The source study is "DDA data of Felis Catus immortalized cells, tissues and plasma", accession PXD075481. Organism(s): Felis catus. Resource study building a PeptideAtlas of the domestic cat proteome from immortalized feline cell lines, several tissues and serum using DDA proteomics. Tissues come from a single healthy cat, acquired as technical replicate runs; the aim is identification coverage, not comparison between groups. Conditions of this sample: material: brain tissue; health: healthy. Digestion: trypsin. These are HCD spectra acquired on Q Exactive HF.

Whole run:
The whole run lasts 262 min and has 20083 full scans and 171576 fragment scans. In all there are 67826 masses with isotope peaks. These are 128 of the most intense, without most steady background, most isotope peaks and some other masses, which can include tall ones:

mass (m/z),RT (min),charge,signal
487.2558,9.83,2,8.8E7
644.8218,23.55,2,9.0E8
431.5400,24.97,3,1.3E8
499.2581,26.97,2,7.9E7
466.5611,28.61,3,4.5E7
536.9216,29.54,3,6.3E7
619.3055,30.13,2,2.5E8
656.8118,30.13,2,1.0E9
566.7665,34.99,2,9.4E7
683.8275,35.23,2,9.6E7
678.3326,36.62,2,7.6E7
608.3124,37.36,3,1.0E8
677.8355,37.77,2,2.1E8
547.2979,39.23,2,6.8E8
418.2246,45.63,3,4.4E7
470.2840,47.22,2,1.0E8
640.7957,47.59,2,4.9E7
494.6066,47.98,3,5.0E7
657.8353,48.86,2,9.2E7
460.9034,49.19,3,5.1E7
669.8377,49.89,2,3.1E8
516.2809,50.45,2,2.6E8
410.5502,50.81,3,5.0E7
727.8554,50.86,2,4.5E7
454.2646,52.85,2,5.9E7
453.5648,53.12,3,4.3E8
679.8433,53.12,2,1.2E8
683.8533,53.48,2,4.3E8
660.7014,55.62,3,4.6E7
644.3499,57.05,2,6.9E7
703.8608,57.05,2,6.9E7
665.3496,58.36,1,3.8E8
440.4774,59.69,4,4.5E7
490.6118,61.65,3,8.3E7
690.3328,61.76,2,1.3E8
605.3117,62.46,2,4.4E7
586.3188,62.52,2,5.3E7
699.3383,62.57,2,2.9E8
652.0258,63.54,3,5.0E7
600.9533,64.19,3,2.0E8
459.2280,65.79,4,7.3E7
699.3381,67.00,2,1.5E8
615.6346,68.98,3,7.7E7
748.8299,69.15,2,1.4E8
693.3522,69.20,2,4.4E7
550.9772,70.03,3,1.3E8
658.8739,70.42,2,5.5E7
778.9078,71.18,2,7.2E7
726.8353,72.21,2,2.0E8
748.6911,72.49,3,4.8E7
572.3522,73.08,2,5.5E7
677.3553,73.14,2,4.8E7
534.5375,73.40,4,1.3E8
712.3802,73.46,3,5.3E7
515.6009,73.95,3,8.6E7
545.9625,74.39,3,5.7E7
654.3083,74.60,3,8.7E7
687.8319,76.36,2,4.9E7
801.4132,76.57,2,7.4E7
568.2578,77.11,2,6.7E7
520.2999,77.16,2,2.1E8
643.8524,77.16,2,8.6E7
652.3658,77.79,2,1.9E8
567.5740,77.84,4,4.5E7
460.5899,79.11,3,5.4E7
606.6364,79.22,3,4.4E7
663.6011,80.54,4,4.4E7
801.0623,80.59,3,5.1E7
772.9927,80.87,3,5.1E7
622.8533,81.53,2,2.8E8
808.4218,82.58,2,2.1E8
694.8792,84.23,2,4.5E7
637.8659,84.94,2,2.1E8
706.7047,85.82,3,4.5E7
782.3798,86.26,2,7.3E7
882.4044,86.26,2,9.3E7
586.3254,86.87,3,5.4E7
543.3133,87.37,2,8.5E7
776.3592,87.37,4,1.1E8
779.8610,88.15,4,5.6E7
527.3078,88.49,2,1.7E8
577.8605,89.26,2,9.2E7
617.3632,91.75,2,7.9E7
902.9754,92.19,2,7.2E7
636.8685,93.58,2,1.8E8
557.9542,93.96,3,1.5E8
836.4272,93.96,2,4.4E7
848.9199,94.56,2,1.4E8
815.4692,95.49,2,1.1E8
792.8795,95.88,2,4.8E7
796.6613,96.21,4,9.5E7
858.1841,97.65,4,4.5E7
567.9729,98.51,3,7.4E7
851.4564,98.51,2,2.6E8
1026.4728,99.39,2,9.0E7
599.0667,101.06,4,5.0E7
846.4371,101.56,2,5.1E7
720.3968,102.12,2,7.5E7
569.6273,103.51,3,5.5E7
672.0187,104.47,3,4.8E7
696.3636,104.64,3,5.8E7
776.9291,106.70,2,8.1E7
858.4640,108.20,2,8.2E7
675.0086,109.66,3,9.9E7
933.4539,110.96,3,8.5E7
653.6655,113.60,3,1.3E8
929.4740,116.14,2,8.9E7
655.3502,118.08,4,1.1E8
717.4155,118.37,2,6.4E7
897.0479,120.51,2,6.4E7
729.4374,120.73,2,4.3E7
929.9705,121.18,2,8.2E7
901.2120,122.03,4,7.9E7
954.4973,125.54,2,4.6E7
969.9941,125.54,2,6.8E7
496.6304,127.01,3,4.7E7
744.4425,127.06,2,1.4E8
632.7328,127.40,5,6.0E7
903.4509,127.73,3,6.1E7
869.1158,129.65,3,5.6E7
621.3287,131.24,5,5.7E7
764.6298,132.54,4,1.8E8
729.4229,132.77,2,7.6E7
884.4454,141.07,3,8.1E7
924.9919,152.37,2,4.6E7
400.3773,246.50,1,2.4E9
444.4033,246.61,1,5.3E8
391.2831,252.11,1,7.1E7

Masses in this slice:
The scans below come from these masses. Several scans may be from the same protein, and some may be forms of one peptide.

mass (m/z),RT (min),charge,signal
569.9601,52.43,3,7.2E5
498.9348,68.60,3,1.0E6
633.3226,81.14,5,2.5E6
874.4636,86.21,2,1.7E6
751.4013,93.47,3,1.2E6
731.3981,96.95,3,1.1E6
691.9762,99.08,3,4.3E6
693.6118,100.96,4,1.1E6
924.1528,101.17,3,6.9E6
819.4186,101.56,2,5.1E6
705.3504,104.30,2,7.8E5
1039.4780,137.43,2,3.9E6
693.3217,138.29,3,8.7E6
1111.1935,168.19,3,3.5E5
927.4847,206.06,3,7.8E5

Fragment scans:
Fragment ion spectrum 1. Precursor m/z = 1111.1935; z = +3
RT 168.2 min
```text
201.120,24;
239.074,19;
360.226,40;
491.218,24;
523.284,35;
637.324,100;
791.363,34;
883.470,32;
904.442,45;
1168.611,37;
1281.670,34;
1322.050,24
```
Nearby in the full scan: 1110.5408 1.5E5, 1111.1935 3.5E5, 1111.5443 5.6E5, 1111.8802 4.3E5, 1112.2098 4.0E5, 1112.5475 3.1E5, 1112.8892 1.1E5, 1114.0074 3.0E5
Interpretation: KSEMESVLAQLDNYGQQELGDLFVNYNVK
Posterior probability: 0.90
Fragment assignments:
360.226  y3
523.284  y4
637.324  y5
791.363  b7
883.470  y7
904.442  b8
1168.611  y10
1281.670  y11

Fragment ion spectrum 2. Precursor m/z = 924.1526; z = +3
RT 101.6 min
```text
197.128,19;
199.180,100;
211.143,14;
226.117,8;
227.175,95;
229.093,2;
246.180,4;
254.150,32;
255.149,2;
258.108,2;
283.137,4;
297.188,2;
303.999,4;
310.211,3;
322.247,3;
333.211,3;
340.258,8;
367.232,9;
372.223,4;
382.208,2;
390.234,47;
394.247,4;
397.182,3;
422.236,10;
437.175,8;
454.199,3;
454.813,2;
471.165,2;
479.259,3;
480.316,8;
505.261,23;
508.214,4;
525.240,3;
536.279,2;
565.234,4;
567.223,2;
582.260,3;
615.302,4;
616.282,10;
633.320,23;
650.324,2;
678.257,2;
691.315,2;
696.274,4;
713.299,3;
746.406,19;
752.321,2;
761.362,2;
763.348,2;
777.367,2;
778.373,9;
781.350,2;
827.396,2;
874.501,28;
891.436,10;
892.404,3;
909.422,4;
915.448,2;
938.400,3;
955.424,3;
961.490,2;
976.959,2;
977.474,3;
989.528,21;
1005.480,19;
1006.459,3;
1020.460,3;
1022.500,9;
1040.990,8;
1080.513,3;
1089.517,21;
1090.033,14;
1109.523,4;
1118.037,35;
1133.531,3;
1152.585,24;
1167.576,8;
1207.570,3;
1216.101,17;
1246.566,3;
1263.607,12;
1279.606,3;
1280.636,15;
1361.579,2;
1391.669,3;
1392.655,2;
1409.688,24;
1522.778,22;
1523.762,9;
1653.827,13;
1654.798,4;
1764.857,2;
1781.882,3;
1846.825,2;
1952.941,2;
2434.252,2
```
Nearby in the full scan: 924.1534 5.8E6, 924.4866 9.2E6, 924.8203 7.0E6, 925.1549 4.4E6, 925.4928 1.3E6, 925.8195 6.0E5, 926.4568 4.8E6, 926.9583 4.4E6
Interpretation: LILPVGPAGGNQMLEQYDKLQDGSVK
Posterior probability: 0.99
Fragment assignments:
197.128  internal PV
199.180  a2
211.143  internal LP
226.117  internal GPA
227.175  b2
229.093  internal GGN
246.180  y2
254.150  internal PVG
258.108  internal EQ
283.137  internal GPAG
310.211  internal LPV
322.247  b3-H2O
333.211  y3
340.258  b3
367.232  internal LPVG
372.223  y4-H2O
390.234  y4
397.182  internal PAGGN
422.236  internal PVGPA
479.259  internal PVGPAG
505.261  y5
525.240  internal PAGGNQ
615.302  y6-H2O
616.282  y6-NH3
633.320  y6
746.406  y7
827.396  y14 2+
874.501  y8
891.436  y15 2+
976.959  y17 2+
989.528  y9
1005.480  y18 2+
1040.990  y19 2+
1080.513  y20-H2O 2+
1089.517  y20 2+
1109.523  y21-NH3 2+
1118.037  y21 2+
1152.585  y10
1167.576  y22 2+
1207.570  y23-NH3 2+
1216.101  y23 2+
1263.607  y11-NH3
1280.636  y11
1391.669  y12-H2O
1392.655  y12-NH3
1409.688  y12
1522.778  y13
1653.827  y14
1764.857  y15-NH3
1781.882  y15
1952.941  y17

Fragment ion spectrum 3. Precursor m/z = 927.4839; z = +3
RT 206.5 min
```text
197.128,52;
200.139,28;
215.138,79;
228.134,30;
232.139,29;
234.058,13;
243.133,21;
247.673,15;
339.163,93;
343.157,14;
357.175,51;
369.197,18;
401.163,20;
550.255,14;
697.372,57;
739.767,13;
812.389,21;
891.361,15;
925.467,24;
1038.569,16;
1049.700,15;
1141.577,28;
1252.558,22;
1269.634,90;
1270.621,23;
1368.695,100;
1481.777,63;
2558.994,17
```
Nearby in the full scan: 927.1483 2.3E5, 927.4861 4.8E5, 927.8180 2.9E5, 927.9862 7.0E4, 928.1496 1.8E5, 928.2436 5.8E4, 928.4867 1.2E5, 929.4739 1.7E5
Interpretation: ENVIMTQILPC(cam)IKELVSDAN(deam)QHVK
Posterior probability: 0.40
Not ruled out: ENVIMTQILPC(cam)IKELVSDANQ(deam)HVK - 0.10; other - 0.50
Too few site-determining ions to place the modification firmly.
Fragment assignments for the first candidate:
343.157  b3
1368.695  y12
1481.777  y13

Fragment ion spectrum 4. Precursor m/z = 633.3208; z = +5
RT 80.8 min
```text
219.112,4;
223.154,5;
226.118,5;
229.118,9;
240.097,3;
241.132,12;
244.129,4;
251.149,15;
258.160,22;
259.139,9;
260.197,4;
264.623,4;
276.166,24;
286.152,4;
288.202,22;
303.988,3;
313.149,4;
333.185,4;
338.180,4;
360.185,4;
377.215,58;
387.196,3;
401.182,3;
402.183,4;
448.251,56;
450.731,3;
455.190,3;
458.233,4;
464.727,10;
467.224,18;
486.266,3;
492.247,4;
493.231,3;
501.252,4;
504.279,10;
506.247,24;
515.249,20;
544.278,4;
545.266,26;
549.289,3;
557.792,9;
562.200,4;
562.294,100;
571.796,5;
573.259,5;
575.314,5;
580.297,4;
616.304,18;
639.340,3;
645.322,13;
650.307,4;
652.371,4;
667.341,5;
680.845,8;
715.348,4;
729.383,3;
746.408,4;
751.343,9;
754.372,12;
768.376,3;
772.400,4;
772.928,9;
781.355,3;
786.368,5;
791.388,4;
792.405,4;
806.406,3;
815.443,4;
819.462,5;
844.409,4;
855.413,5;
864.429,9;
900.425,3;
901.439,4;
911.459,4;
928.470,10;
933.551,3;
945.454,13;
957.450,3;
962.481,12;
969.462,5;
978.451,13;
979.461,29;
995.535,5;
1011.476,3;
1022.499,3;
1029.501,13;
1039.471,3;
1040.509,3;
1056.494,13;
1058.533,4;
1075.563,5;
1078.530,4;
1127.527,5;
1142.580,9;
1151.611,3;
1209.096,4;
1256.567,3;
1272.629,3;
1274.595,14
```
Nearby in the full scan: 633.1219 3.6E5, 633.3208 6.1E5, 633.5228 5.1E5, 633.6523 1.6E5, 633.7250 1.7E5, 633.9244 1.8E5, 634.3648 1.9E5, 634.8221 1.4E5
Interpretation: LDKFASEHTIFASNTSSLHITDIANATTR with an M+1 precursor
Posterior probability: 0.80
Not ruled out: LDKFASEHTIFASN(deam)TSSLHITDIANATTR - 0.15
The extra dalton could be deamidation or an isotope peak.
Fragment assignments for the first candidate:
219.112  internal FA
223.154  internal LH-CO
229.118  b2
244.129  b4-NH3 2+
251.149  internal LH
258.160  y2-H2O
259.139  y2-NH3
276.166  y2
338.180  internal SLH
360.185  y3-NH3
377.215  y3
387.196  b7-H2O 2+
448.251  y4
455.190  internal SEHT
464.727  b8 2+
467.224  internal HITD
486.266  b4-H2O
504.279  b4
506.247  b9-H2O 2+
515.249  b9 2+
544.278  y5-H2O
545.266  y5-NH3
562.294  y5
571.796  b10 2+
575.314  b5
616.304  y6-NH3
645.322  b11 2+
680.845  b12 2+
715.348  b13-H2O 2+
729.383  y7-NH3
746.408  y7
791.388  b7
792.405  y15-NH3 2+
844.409  y8-NH3
901.439  y17 2+
928.470  b8
945.454  y9-NH3
962.481  y9
1011.476  b9-H2O
1029.501  b9
1058.533  y10-NH3
1075.563  y10
1142.580  b10
1272.629  b11-NH3

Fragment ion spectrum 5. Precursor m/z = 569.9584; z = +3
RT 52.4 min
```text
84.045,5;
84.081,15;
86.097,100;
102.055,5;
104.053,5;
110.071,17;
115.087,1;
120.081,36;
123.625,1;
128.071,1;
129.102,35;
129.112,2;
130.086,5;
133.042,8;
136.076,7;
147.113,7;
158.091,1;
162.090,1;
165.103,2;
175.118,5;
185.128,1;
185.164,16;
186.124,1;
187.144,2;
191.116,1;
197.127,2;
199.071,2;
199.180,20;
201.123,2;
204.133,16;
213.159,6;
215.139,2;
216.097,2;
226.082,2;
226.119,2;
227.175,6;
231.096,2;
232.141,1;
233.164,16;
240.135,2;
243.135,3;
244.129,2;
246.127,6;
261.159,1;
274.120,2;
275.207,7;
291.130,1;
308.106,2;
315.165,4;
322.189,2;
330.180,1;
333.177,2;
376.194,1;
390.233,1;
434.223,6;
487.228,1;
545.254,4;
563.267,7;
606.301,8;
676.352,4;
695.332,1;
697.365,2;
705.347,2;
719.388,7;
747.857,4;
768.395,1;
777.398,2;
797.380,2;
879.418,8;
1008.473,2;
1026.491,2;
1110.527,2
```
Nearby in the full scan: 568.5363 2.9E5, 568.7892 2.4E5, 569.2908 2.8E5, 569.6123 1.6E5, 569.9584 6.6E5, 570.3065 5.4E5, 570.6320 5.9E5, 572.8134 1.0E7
Interpretation: LLNEKGEFTIETEGK
Posterior probability: 0.99
Fragment assignments:
84.045  Imm-E-H2O
84.081  Imm-K-NH3
86.097  Imm-L/I
102.055  Imm-E
120.081  Imm-F
129.102  y1-H2O
130.086  y1-NH3
147.113  y1
186.124  y2-H2O
187.144  internal TI-CO
197.127  internal TI-H2O
199.180  a2
204.133  y2
215.139  internal TI
227.175  b2
231.096  internal ET
243.135  internal IE
315.165  y3-H2O
333.177  y3
434.223  y4
545.254  y5-H2O
563.267  y5
676.352  y6
777.398  y7
1110.527  y10

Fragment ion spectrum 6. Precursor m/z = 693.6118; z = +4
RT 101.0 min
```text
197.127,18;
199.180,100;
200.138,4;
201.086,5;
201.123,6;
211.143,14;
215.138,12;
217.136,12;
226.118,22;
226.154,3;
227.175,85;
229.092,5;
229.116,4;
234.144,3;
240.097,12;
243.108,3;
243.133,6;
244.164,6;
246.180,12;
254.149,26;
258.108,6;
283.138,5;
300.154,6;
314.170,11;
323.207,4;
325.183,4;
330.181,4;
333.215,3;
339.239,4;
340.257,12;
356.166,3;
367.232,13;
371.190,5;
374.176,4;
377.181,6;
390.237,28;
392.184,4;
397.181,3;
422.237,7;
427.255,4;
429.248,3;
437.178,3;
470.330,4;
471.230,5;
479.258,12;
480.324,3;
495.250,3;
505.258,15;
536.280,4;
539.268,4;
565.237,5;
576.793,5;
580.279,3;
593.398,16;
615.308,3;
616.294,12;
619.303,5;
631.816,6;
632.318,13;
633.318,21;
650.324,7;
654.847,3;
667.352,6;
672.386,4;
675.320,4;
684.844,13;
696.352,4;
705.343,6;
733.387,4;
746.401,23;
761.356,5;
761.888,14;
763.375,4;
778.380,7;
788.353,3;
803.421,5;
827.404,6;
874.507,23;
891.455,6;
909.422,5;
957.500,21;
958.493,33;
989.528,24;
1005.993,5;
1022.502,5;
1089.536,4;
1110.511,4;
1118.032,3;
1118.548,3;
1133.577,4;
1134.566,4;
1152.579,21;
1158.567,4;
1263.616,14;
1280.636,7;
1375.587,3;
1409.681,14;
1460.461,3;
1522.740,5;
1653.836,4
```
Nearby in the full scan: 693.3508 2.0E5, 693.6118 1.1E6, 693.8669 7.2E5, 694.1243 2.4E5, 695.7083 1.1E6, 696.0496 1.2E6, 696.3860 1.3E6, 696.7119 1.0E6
Interpretation: LILPVGPAGGNQMLEQYDKLQDGSVK with an M+1 precursor
Posterior probability: 0.90
Fragment assignments:
197.127  internal PV
199.180  a2
211.143  internal LP
215.138  internal LE-CO
226.118  internal GPA
227.175  b2
229.092  internal GGN
240.097  internal EQ-H2O
243.108  internal NQ
243.133  internal LE
246.180  y2
254.149  internal PVG
258.108  internal EQ
283.138  internal GPAG
325.183  internal VGPA
333.215  y3
340.257  b3
367.232  internal LPVG
371.190  internal LEQ
390.237  y4
397.181  internal PAGGN
422.237  internal PVGPA
479.258  internal PVGPAG
505.258  y5
576.793  y10 2+
593.398  b6
615.308  y6-H2O
616.294  y6-NH3
631.816  y11-H2O 2+
632.318  y11-NH3 2+
633.318  y6
696.352  y12-H2O 2+
705.343  y12 2+
746.401  y7
761.888  y13 2+
827.404  y14 2+
874.507  y8
989.528  y9
1089.536  y20 2+
1118.032  y21 2+
1133.577  b21 2+
1134.566  y10-H2O
1152.579  y10
1158.567  y22-H2O 2+
1263.616  y11-NH3
1280.636  y11
1409.681  y12
1522.740  y13
1653.836  y14

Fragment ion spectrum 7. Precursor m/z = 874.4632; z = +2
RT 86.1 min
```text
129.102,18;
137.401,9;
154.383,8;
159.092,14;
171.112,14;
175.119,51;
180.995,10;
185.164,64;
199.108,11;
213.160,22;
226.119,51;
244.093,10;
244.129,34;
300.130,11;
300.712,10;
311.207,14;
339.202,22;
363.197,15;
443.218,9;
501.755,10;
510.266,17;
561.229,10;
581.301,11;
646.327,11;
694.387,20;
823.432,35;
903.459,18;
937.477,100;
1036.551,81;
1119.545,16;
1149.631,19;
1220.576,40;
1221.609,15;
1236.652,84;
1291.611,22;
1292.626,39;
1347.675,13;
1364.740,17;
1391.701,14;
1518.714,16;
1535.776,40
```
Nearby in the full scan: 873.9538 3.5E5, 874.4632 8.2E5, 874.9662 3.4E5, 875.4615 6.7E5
Interpretation: VIGNQSLVNELAFTSR
Posterior probability: 0.99
Fragment assignments:
171.112  internal IG
175.119  y1
185.164  a2
213.160  b2
244.093  internal NE
300.130  internal GNQ
363.197  y3
510.266  y4
581.301  y5
694.387  y6
823.432  y7
937.477  y8
1036.551  y9
1149.631  y10
1236.652  y11
1347.675  y12-NH3
1364.740  y12
1535.776  y14

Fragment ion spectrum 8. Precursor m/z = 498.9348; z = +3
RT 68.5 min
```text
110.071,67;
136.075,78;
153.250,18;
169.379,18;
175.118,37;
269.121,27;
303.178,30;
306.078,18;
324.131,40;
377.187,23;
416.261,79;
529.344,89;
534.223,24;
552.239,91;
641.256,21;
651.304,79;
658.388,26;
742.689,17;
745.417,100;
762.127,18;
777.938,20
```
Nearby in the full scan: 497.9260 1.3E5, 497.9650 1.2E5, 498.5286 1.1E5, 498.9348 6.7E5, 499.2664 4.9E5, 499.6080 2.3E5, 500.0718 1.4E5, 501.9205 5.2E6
Interpretation: EGHVEVVSELLQR
Posterior probability: 0.99
Fragment assignments:
110.071  Imm-H
175.118  y1
303.178  y2
324.131  b3
416.261  y3
529.344  y4
534.223  b5-H2O
552.239  b5
651.304  b6
658.388  y5
745.417  y6

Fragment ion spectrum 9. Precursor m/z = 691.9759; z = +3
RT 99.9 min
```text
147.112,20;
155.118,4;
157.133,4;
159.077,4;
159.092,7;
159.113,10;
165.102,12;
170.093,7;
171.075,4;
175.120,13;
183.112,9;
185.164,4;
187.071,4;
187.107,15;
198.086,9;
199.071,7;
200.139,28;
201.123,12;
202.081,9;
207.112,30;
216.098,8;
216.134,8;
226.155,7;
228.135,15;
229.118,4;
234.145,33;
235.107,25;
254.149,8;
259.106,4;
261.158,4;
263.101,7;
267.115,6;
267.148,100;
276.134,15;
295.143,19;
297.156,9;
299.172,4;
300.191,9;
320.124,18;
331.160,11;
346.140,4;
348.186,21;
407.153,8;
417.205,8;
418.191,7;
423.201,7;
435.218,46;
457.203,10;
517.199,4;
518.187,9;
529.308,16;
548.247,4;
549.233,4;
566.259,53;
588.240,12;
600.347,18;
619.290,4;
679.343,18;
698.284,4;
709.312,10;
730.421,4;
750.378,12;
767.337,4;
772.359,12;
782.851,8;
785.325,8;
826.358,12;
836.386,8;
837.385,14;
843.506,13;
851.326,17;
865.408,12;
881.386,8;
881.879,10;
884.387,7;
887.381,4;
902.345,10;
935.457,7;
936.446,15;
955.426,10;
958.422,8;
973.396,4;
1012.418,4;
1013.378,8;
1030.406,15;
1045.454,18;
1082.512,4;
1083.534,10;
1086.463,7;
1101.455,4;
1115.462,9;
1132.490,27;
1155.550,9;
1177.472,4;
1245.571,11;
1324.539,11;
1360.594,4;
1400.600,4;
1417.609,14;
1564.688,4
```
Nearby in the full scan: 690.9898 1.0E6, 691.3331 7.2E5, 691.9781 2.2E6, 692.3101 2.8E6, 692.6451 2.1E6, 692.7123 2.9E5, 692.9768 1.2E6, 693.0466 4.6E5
Interpretation: FFQSFGDLSSADAIMSNSK plus a sodium ion in place of a proton (+21.982 Da), site not determined
Posterior probability: 0.90
Fragment assignments:
147.112  y1
159.077  internal SA
183.112  internal LS-H2O
198.086  internal QS-H2O
201.123  internal LS
202.081  internal SN
207.112  internal SF-CO
216.098  internal QS
216.134  y2-H2O
229.118  internal DL
234.145  y2
235.107  internal SF
267.148  a2
276.134  internal FQ
295.143  b2
320.124  internal FGD
331.160  y3-NH3
348.186  y3
407.153  internal SFGD
417.205  y4-H2O
418.191  y4-NH3
423.201  b3
435.218  y4
548.247  y5-H2O
549.233  y5-NH3
566.259  y5
679.343  y6
709.312  y14 2+
750.378  y7
782.851  y15 2+
826.358  y16 2+
881.386  y17-H2O 2+
881.879  y17-NH3 2+
887.381  y8
958.422  y9
1045.454  y10
1115.462  y11-NH3
1132.490  y11
1245.571  y12
1324.539  b12
1360.594  y13
1400.600  y14-NH3
1417.609  y14
1564.688  y15

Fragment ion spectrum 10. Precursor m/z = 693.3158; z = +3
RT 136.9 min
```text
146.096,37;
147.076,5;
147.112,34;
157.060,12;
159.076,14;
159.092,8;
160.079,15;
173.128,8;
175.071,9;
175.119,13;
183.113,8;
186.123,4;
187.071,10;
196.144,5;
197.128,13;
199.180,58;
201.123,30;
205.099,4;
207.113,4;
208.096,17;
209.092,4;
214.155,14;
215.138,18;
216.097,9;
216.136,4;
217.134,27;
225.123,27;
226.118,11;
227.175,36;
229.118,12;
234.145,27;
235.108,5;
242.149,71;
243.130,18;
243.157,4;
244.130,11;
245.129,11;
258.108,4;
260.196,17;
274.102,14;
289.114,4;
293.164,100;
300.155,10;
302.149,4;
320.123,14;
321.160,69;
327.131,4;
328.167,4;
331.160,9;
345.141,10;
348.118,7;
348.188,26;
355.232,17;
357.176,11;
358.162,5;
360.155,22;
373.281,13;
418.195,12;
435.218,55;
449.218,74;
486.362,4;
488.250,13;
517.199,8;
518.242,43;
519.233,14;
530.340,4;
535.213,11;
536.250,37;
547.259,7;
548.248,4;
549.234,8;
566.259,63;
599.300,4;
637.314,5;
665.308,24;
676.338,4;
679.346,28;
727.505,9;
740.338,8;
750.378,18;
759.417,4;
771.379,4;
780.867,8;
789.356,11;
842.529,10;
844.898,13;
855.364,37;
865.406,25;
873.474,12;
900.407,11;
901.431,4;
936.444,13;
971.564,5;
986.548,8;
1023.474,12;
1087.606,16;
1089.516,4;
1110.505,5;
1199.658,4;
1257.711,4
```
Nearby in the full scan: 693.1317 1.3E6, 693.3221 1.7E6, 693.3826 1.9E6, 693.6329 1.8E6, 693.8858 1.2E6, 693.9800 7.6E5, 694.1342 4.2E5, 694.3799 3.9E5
Compared with scan 9, the neutral mass is about 4.02 Da heavier. The peaks in common include scan 9's y1, y2, y3, y4, y5, y6 and y7.
Interpretation: (+26)-FFQSFGDLSSADAIMSNSK
Posterior probability: 0.90
Fragment assignments:
146.096  a1
147.076  internal SS-CO
147.112  y1
157.060  internal SS-H2O
159.076  internal SA
173.128  internal LS-CO
175.071  internal SS
183.113  internal LS-H2O
187.071  internal AD
201.123  internal LS
207.113  internal SF-CO
216.097  internal QS
216.136  y2-H2O
229.118  internal DL
234.145  y2
235.108  internal SF
245.129  internal IM
258.108  internal ADA
274.102  internal SAD
289.114  internal SNS
293.164  a2
300.155  internal DAI
320.123  internal FGD
321.160  b2
331.160  y3-NH3
345.141  internal SADA
348.188  y3
418.195  y4-NH3
435.218  y4
449.218  b3
518.242  b4-H2O
536.250  b4
548.248  y5-H2O
549.234  y5-NH3
566.259  y5
665.308  b5-H2O
679.346  y6
740.338  b6
750.378  y7
855.364  b7
865.406  y8
936.444  y9
1023.474  y10
1110.505  y11

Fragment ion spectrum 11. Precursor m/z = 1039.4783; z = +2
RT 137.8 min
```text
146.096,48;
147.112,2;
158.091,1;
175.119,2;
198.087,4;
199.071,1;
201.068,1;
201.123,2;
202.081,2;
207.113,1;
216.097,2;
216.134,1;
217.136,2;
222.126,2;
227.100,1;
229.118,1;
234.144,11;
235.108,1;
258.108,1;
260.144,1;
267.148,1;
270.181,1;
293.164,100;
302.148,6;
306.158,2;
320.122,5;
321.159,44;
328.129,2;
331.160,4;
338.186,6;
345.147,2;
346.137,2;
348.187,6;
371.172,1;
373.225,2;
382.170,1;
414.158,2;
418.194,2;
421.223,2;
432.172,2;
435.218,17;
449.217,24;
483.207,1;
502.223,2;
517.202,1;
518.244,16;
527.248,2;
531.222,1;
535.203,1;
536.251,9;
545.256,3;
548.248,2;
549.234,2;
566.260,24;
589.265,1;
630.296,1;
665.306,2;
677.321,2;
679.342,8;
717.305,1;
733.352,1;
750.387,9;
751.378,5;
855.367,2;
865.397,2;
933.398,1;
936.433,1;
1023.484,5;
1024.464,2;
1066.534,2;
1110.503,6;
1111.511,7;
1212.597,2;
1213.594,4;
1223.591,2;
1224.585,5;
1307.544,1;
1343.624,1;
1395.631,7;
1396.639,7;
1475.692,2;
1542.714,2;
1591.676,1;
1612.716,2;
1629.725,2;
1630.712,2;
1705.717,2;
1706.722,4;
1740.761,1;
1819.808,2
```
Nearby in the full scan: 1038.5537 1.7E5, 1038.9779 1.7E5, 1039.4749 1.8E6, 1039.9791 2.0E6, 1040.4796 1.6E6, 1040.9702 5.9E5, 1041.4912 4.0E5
The same neutral mass as scan 10, at another charge. The peaks in common include that scan's y4, y5, y6, y7, y8, y9, y10 and y11.
Interpretation: (+26)-FFQSFGDLSSADAIMSNSK
Posterior probability: 0.90
Fragment assignments:
146.096  a1
147.112  y1
198.087  internal QS-H2O
201.123  internal LS
202.081  internal SN
207.113  internal SF-CO
216.097  internal QS
216.134  y2-H2O
229.118  internal DL
234.144  y2
235.108  internal SF
258.108  internal ADA
293.164  a2
320.122  internal FGD
321.159  b2
331.160  y3-NH3
348.187  y3
418.194  y4-NH3
421.223  a3
435.218  y4
449.217  b3
518.244  b4-H2O
536.251  b4
548.248  y5-H2O
549.234  y5-NH3
566.260  y5
665.306  b5-H2O
679.342  y6
733.352  y7-NH3
750.387  y7
855.367  b7
865.397  y8
936.433  y9
1023.484  y10
1110.503  y11
1111.511  y11 iso1
1223.591  y12
1395.631  y14
1396.639  y14 iso1
1542.714  y15
1612.716  y16-NH3
1629.725  y16
1740.761  y17-NH3

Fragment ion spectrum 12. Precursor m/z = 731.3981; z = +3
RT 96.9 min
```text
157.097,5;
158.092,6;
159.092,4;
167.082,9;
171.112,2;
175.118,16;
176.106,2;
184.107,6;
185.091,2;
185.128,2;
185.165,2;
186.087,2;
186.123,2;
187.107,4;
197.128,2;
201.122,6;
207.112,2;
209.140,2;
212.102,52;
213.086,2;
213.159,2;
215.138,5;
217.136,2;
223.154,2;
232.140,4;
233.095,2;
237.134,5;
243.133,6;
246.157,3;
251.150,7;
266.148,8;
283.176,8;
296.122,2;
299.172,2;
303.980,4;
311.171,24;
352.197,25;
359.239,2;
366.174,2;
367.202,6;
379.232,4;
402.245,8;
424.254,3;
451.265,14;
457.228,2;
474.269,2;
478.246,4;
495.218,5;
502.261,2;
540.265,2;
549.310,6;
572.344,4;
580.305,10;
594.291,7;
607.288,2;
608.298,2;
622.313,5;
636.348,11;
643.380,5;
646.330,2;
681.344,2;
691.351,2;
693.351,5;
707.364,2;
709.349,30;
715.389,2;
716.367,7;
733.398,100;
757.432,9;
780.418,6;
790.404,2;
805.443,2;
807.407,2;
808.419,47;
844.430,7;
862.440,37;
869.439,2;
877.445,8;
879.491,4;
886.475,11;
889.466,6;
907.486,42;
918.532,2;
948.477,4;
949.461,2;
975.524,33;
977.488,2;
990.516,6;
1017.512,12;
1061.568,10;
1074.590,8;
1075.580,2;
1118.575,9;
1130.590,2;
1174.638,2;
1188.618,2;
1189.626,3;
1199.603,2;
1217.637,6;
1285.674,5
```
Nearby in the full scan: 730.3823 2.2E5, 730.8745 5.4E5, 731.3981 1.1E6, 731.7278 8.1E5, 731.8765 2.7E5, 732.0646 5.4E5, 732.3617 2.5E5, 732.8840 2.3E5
Interpretation: TLHVEEVVPNVIEPSFGLGR
Posterior probability: 0.99
Fragment assignments:
157.097  internal PS-CO
158.092  y1-NH3
167.082  internal PS-H2O
171.112  internal GL
175.118  y1
184.107  internal PN-CO
185.091  internal PS
185.165  internal VI-CO
197.128  b2-H2O
209.140  internal HV-CO
212.102  internal PN
213.159  internal VI
215.138  b2
223.154  internal LH-CO
232.140  y2
237.134  internal HV
243.133  internal IE
251.150  internal LH
311.171  internal VPN
352.197  b3
366.174  internal HVE
367.202  y7 2+
402.245  y4
424.254  internal PNVI
451.265  b4
457.228  internal VEEV
495.218  internal HVEE
549.310  y5
580.305  b5
636.348  y6
709.349  b6
715.389  y7-H2O
716.367  y7-NH3
733.398  y7
780.418  a7
790.404  b7-H2O
808.419  b7
844.430  y8-H2O
862.440  y8
879.491  a8
907.486  b8
975.524  y9
1074.590  y10
1118.575  b10

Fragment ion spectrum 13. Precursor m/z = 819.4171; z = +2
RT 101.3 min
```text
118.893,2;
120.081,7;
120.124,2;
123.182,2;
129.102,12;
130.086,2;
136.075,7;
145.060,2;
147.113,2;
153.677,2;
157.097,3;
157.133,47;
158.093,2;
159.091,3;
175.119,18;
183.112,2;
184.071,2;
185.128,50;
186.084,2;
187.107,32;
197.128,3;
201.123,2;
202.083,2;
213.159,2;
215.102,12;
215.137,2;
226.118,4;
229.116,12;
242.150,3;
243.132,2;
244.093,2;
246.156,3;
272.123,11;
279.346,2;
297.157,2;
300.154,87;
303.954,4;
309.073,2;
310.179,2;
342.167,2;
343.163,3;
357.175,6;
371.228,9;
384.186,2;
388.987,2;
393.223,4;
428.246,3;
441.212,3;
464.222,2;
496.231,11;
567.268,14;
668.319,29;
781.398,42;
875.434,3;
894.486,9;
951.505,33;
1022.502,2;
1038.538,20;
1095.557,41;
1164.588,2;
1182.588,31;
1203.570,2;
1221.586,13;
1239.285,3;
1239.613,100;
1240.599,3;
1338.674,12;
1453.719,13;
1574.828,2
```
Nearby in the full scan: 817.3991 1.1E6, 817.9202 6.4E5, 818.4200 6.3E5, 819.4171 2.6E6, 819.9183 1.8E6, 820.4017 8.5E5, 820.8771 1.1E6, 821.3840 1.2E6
Interpretation: ALDVGSGSGILTACFAR
Posterior probability: 0.99
Fragment assignments:
120.081  Imm-F
129.102  internal VG-CO
145.060  internal GS
157.097  internal VG
157.133  a2
158.093  y1-NH3
175.119  y1
184.071  internal GSG-H2O
185.128  b2
187.107  internal DV-CO
197.128  internal LT-H2O
201.123  internal LD-CO
202.083  internal GSG
215.102  internal DV
215.137  internal LT
229.116  internal LD
246.156  y2
272.123  internal DVG
300.154  b3
371.228  internal SGIL
393.223  y3
496.231  y4
567.268  y5
668.319  y6
781.398  y7
894.486  y8
951.505  y9
1038.538  y10
1095.557  y11
1164.588  y12-H2O
1182.588  y12
1239.613  y13
1338.674  y14
1453.719  y15

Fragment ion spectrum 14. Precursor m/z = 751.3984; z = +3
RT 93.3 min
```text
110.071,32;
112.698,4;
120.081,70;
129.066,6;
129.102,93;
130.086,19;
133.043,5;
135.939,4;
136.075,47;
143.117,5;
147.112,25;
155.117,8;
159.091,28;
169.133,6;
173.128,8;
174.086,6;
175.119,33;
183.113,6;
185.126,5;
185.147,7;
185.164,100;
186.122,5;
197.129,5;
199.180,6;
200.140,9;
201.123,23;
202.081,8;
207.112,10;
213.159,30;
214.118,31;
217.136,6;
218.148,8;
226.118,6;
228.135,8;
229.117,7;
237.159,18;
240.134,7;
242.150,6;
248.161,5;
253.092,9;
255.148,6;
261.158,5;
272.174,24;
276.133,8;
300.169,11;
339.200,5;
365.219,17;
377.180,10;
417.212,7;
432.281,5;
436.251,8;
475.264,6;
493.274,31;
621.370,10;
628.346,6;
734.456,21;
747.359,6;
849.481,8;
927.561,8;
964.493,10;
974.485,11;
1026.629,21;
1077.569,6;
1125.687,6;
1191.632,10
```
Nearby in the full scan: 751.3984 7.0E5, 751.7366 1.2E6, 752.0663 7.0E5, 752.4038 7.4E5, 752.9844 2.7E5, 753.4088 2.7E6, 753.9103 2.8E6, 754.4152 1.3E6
Interpretation: VLNSFSDGLKNIDDLKGAFAK
Posterior probability: 0.99
Fragment assignments:
120.081  Imm-F
129.066  internal GA
129.102  y1-H2O
130.086  y1-NH3
147.112  y1
174.086  internal NS-CO
183.113  y3 2+
185.164  a2
186.122  internal KG
200.140  y2-H2O
201.123  y2-NH3
202.081  internal NS
213.159  b2
218.148  y2
228.135  internal LN
229.117  internal ID
276.133  internal GAF
365.219  y3
436.251  y4
493.274  y5
621.370  y6
734.456  y7
849.481  y8
964.493  y9
1191.632  y11

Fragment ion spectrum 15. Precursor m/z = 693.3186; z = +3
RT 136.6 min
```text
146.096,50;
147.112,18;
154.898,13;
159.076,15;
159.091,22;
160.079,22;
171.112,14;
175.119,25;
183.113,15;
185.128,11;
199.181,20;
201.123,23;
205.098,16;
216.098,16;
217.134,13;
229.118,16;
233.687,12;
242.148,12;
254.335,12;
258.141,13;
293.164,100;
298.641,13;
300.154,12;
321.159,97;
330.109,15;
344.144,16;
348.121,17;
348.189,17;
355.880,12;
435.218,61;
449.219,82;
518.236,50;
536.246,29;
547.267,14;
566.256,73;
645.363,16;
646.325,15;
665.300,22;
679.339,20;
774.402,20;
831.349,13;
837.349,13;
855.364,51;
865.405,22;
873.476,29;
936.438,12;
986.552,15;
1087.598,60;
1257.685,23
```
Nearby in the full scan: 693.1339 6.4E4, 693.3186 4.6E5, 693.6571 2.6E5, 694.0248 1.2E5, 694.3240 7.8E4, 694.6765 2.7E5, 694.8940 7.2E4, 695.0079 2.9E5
The same neutral mass as scan 11, at another charge. Recurring here: scan 11's b7, y1, y3, y4, y5, y6, y8 and y9.
Interpretation: (+26)-FFQSFGDLSSADAIMSNSK
Posterior probability: 0.90
Fragment assignments:
146.096  a1
147.112  y1
159.076  internal SA
183.113  internal LS-H2O
185.128  internal AI
201.123  internal LS
205.098  internal FG
216.098  internal QS
229.118  internal DL
293.164  a2
300.154  internal DAI
321.159  b2
348.189  y3
435.218  y4
449.219  b3
518.236  b4-H2O
536.246  b4
566.256  y5
665.300  b5-H2O
679.339  y6
837.349  b7-H2O
855.364  b7
865.405  y8
936.438  y9

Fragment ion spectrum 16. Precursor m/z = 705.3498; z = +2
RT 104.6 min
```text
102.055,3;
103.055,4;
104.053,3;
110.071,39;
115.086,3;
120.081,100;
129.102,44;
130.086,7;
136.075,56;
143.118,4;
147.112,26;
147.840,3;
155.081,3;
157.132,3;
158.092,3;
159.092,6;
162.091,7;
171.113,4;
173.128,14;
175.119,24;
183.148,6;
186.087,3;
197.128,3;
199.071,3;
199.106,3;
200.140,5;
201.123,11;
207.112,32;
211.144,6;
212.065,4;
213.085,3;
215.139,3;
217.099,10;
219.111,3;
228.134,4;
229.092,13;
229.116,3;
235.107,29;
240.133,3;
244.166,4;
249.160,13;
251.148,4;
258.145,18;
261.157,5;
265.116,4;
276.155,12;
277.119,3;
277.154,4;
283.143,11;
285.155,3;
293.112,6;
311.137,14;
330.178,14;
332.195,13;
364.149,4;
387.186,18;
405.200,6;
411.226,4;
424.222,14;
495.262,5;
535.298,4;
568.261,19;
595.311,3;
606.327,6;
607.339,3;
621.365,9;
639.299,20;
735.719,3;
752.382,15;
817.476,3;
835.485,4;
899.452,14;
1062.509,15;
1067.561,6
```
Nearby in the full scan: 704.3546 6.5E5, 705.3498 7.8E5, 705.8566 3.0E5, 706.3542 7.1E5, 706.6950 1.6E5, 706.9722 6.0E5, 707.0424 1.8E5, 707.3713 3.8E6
Interpretation: FSIYFLAYEEK
Posterior probability: 0.99
Fragment assignments:
102.055  Imm-E
120.081  Imm-F
129.102  y1-H2O
130.086  y1-NH3
136.075  Imm-Y
147.112  y1
173.128  internal SI-CO
201.123  internal SI
207.112  a2
217.099  b2-H2O
235.107  b2
249.160  internal IY-CO
258.145  y2-H2O
261.157  internal FL
265.116  internal YE-CO
276.155  y2
277.154  internal IY
283.143  internal YF-CO
293.112  internal YE
311.137  internal YF
330.178  b3-H2O
332.195  internal FLA
364.149  internal AYE
387.186  y3-H2O
405.200  y3
424.222  internal IYF
495.262  internal YFLA
568.261  y4
639.299  y5
752.382  y6
899.452  y7
1062.509  y8

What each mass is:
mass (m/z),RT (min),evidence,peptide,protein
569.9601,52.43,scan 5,LLNEKGEFTIETEGK,Glycine--tRNA ligase (A0ABI7YAH7)
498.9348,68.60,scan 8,EGHVEVVSELLQR,ANK3
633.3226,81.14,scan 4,LDKFASEHTIFASNTSSLHITDIANATTR with an M+1 precursor (uncertain),HADH
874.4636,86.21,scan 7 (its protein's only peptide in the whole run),VIGNQSLVNELAFTSR,ECH1 (rests on one peptide)
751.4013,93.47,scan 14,VLNSFSDGLKNIDDLKGAFAK,HBB (or a close relative)
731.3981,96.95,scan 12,TLHVEEVVPNVIEPSFGLGR,Glycine--tRNA ligase (A0ABI7YAH7)
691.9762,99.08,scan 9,"FFQSFGDLSSADAIMSNSK and a sodium ion in place of a proton (+21.982 Da), position not fixed by the fragments",a variant or close relative of HBB
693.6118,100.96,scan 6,LILPVGPAGGNQMLEQYDKLQDGSVK with an M+1 precursor,PCMT1
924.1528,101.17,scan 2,LILPVGPAGGNQMLEQYDKLQDGSVK,PCMT1
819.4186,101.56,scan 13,ALDVGSGSGILTACFAR,PCMT1
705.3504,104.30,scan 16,FSIYFLAYEEK,GLO1
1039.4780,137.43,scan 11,(+26)-FFQSFGDLSSADAIMSNSK,a variant or close relative of HBB
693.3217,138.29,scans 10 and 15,(+26)-FFQSFGDLSSADAIMSNSK,a variant or close relative of HBB
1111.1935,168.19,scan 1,KSEMESVLAQLDNYGQQELGDLFVNYNVK,Glycine--tRNA ligase (A0ABI7YAH7)
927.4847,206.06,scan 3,ENVIMTQILPC(cam)IKELVSDAN(deam)QHVK (only a guess),"PPP2R1A, if the peptide is right"

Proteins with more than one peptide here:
- Scans 1, 5 and 12: 3 peptides of Glycine--tRNA ligase (A0ABI7YAH7). These scans cover residues 344-372, 641-655 and 672-691 of its 847 residues.
- Scans 2, 6 and 13: 2 peptides of Protein-L-isoaspartate(D-aspartate) O-methyltransferase (PCMT1, A0ABI7XJ35). These scans cover residues 140-156 and 237-262 of its 334 residues.
- Scans 9, 10, 11, 14 and 15: 2 peptides of Hemoglobin subunit beta-A/B (HBB, P07412) or of its close relatives.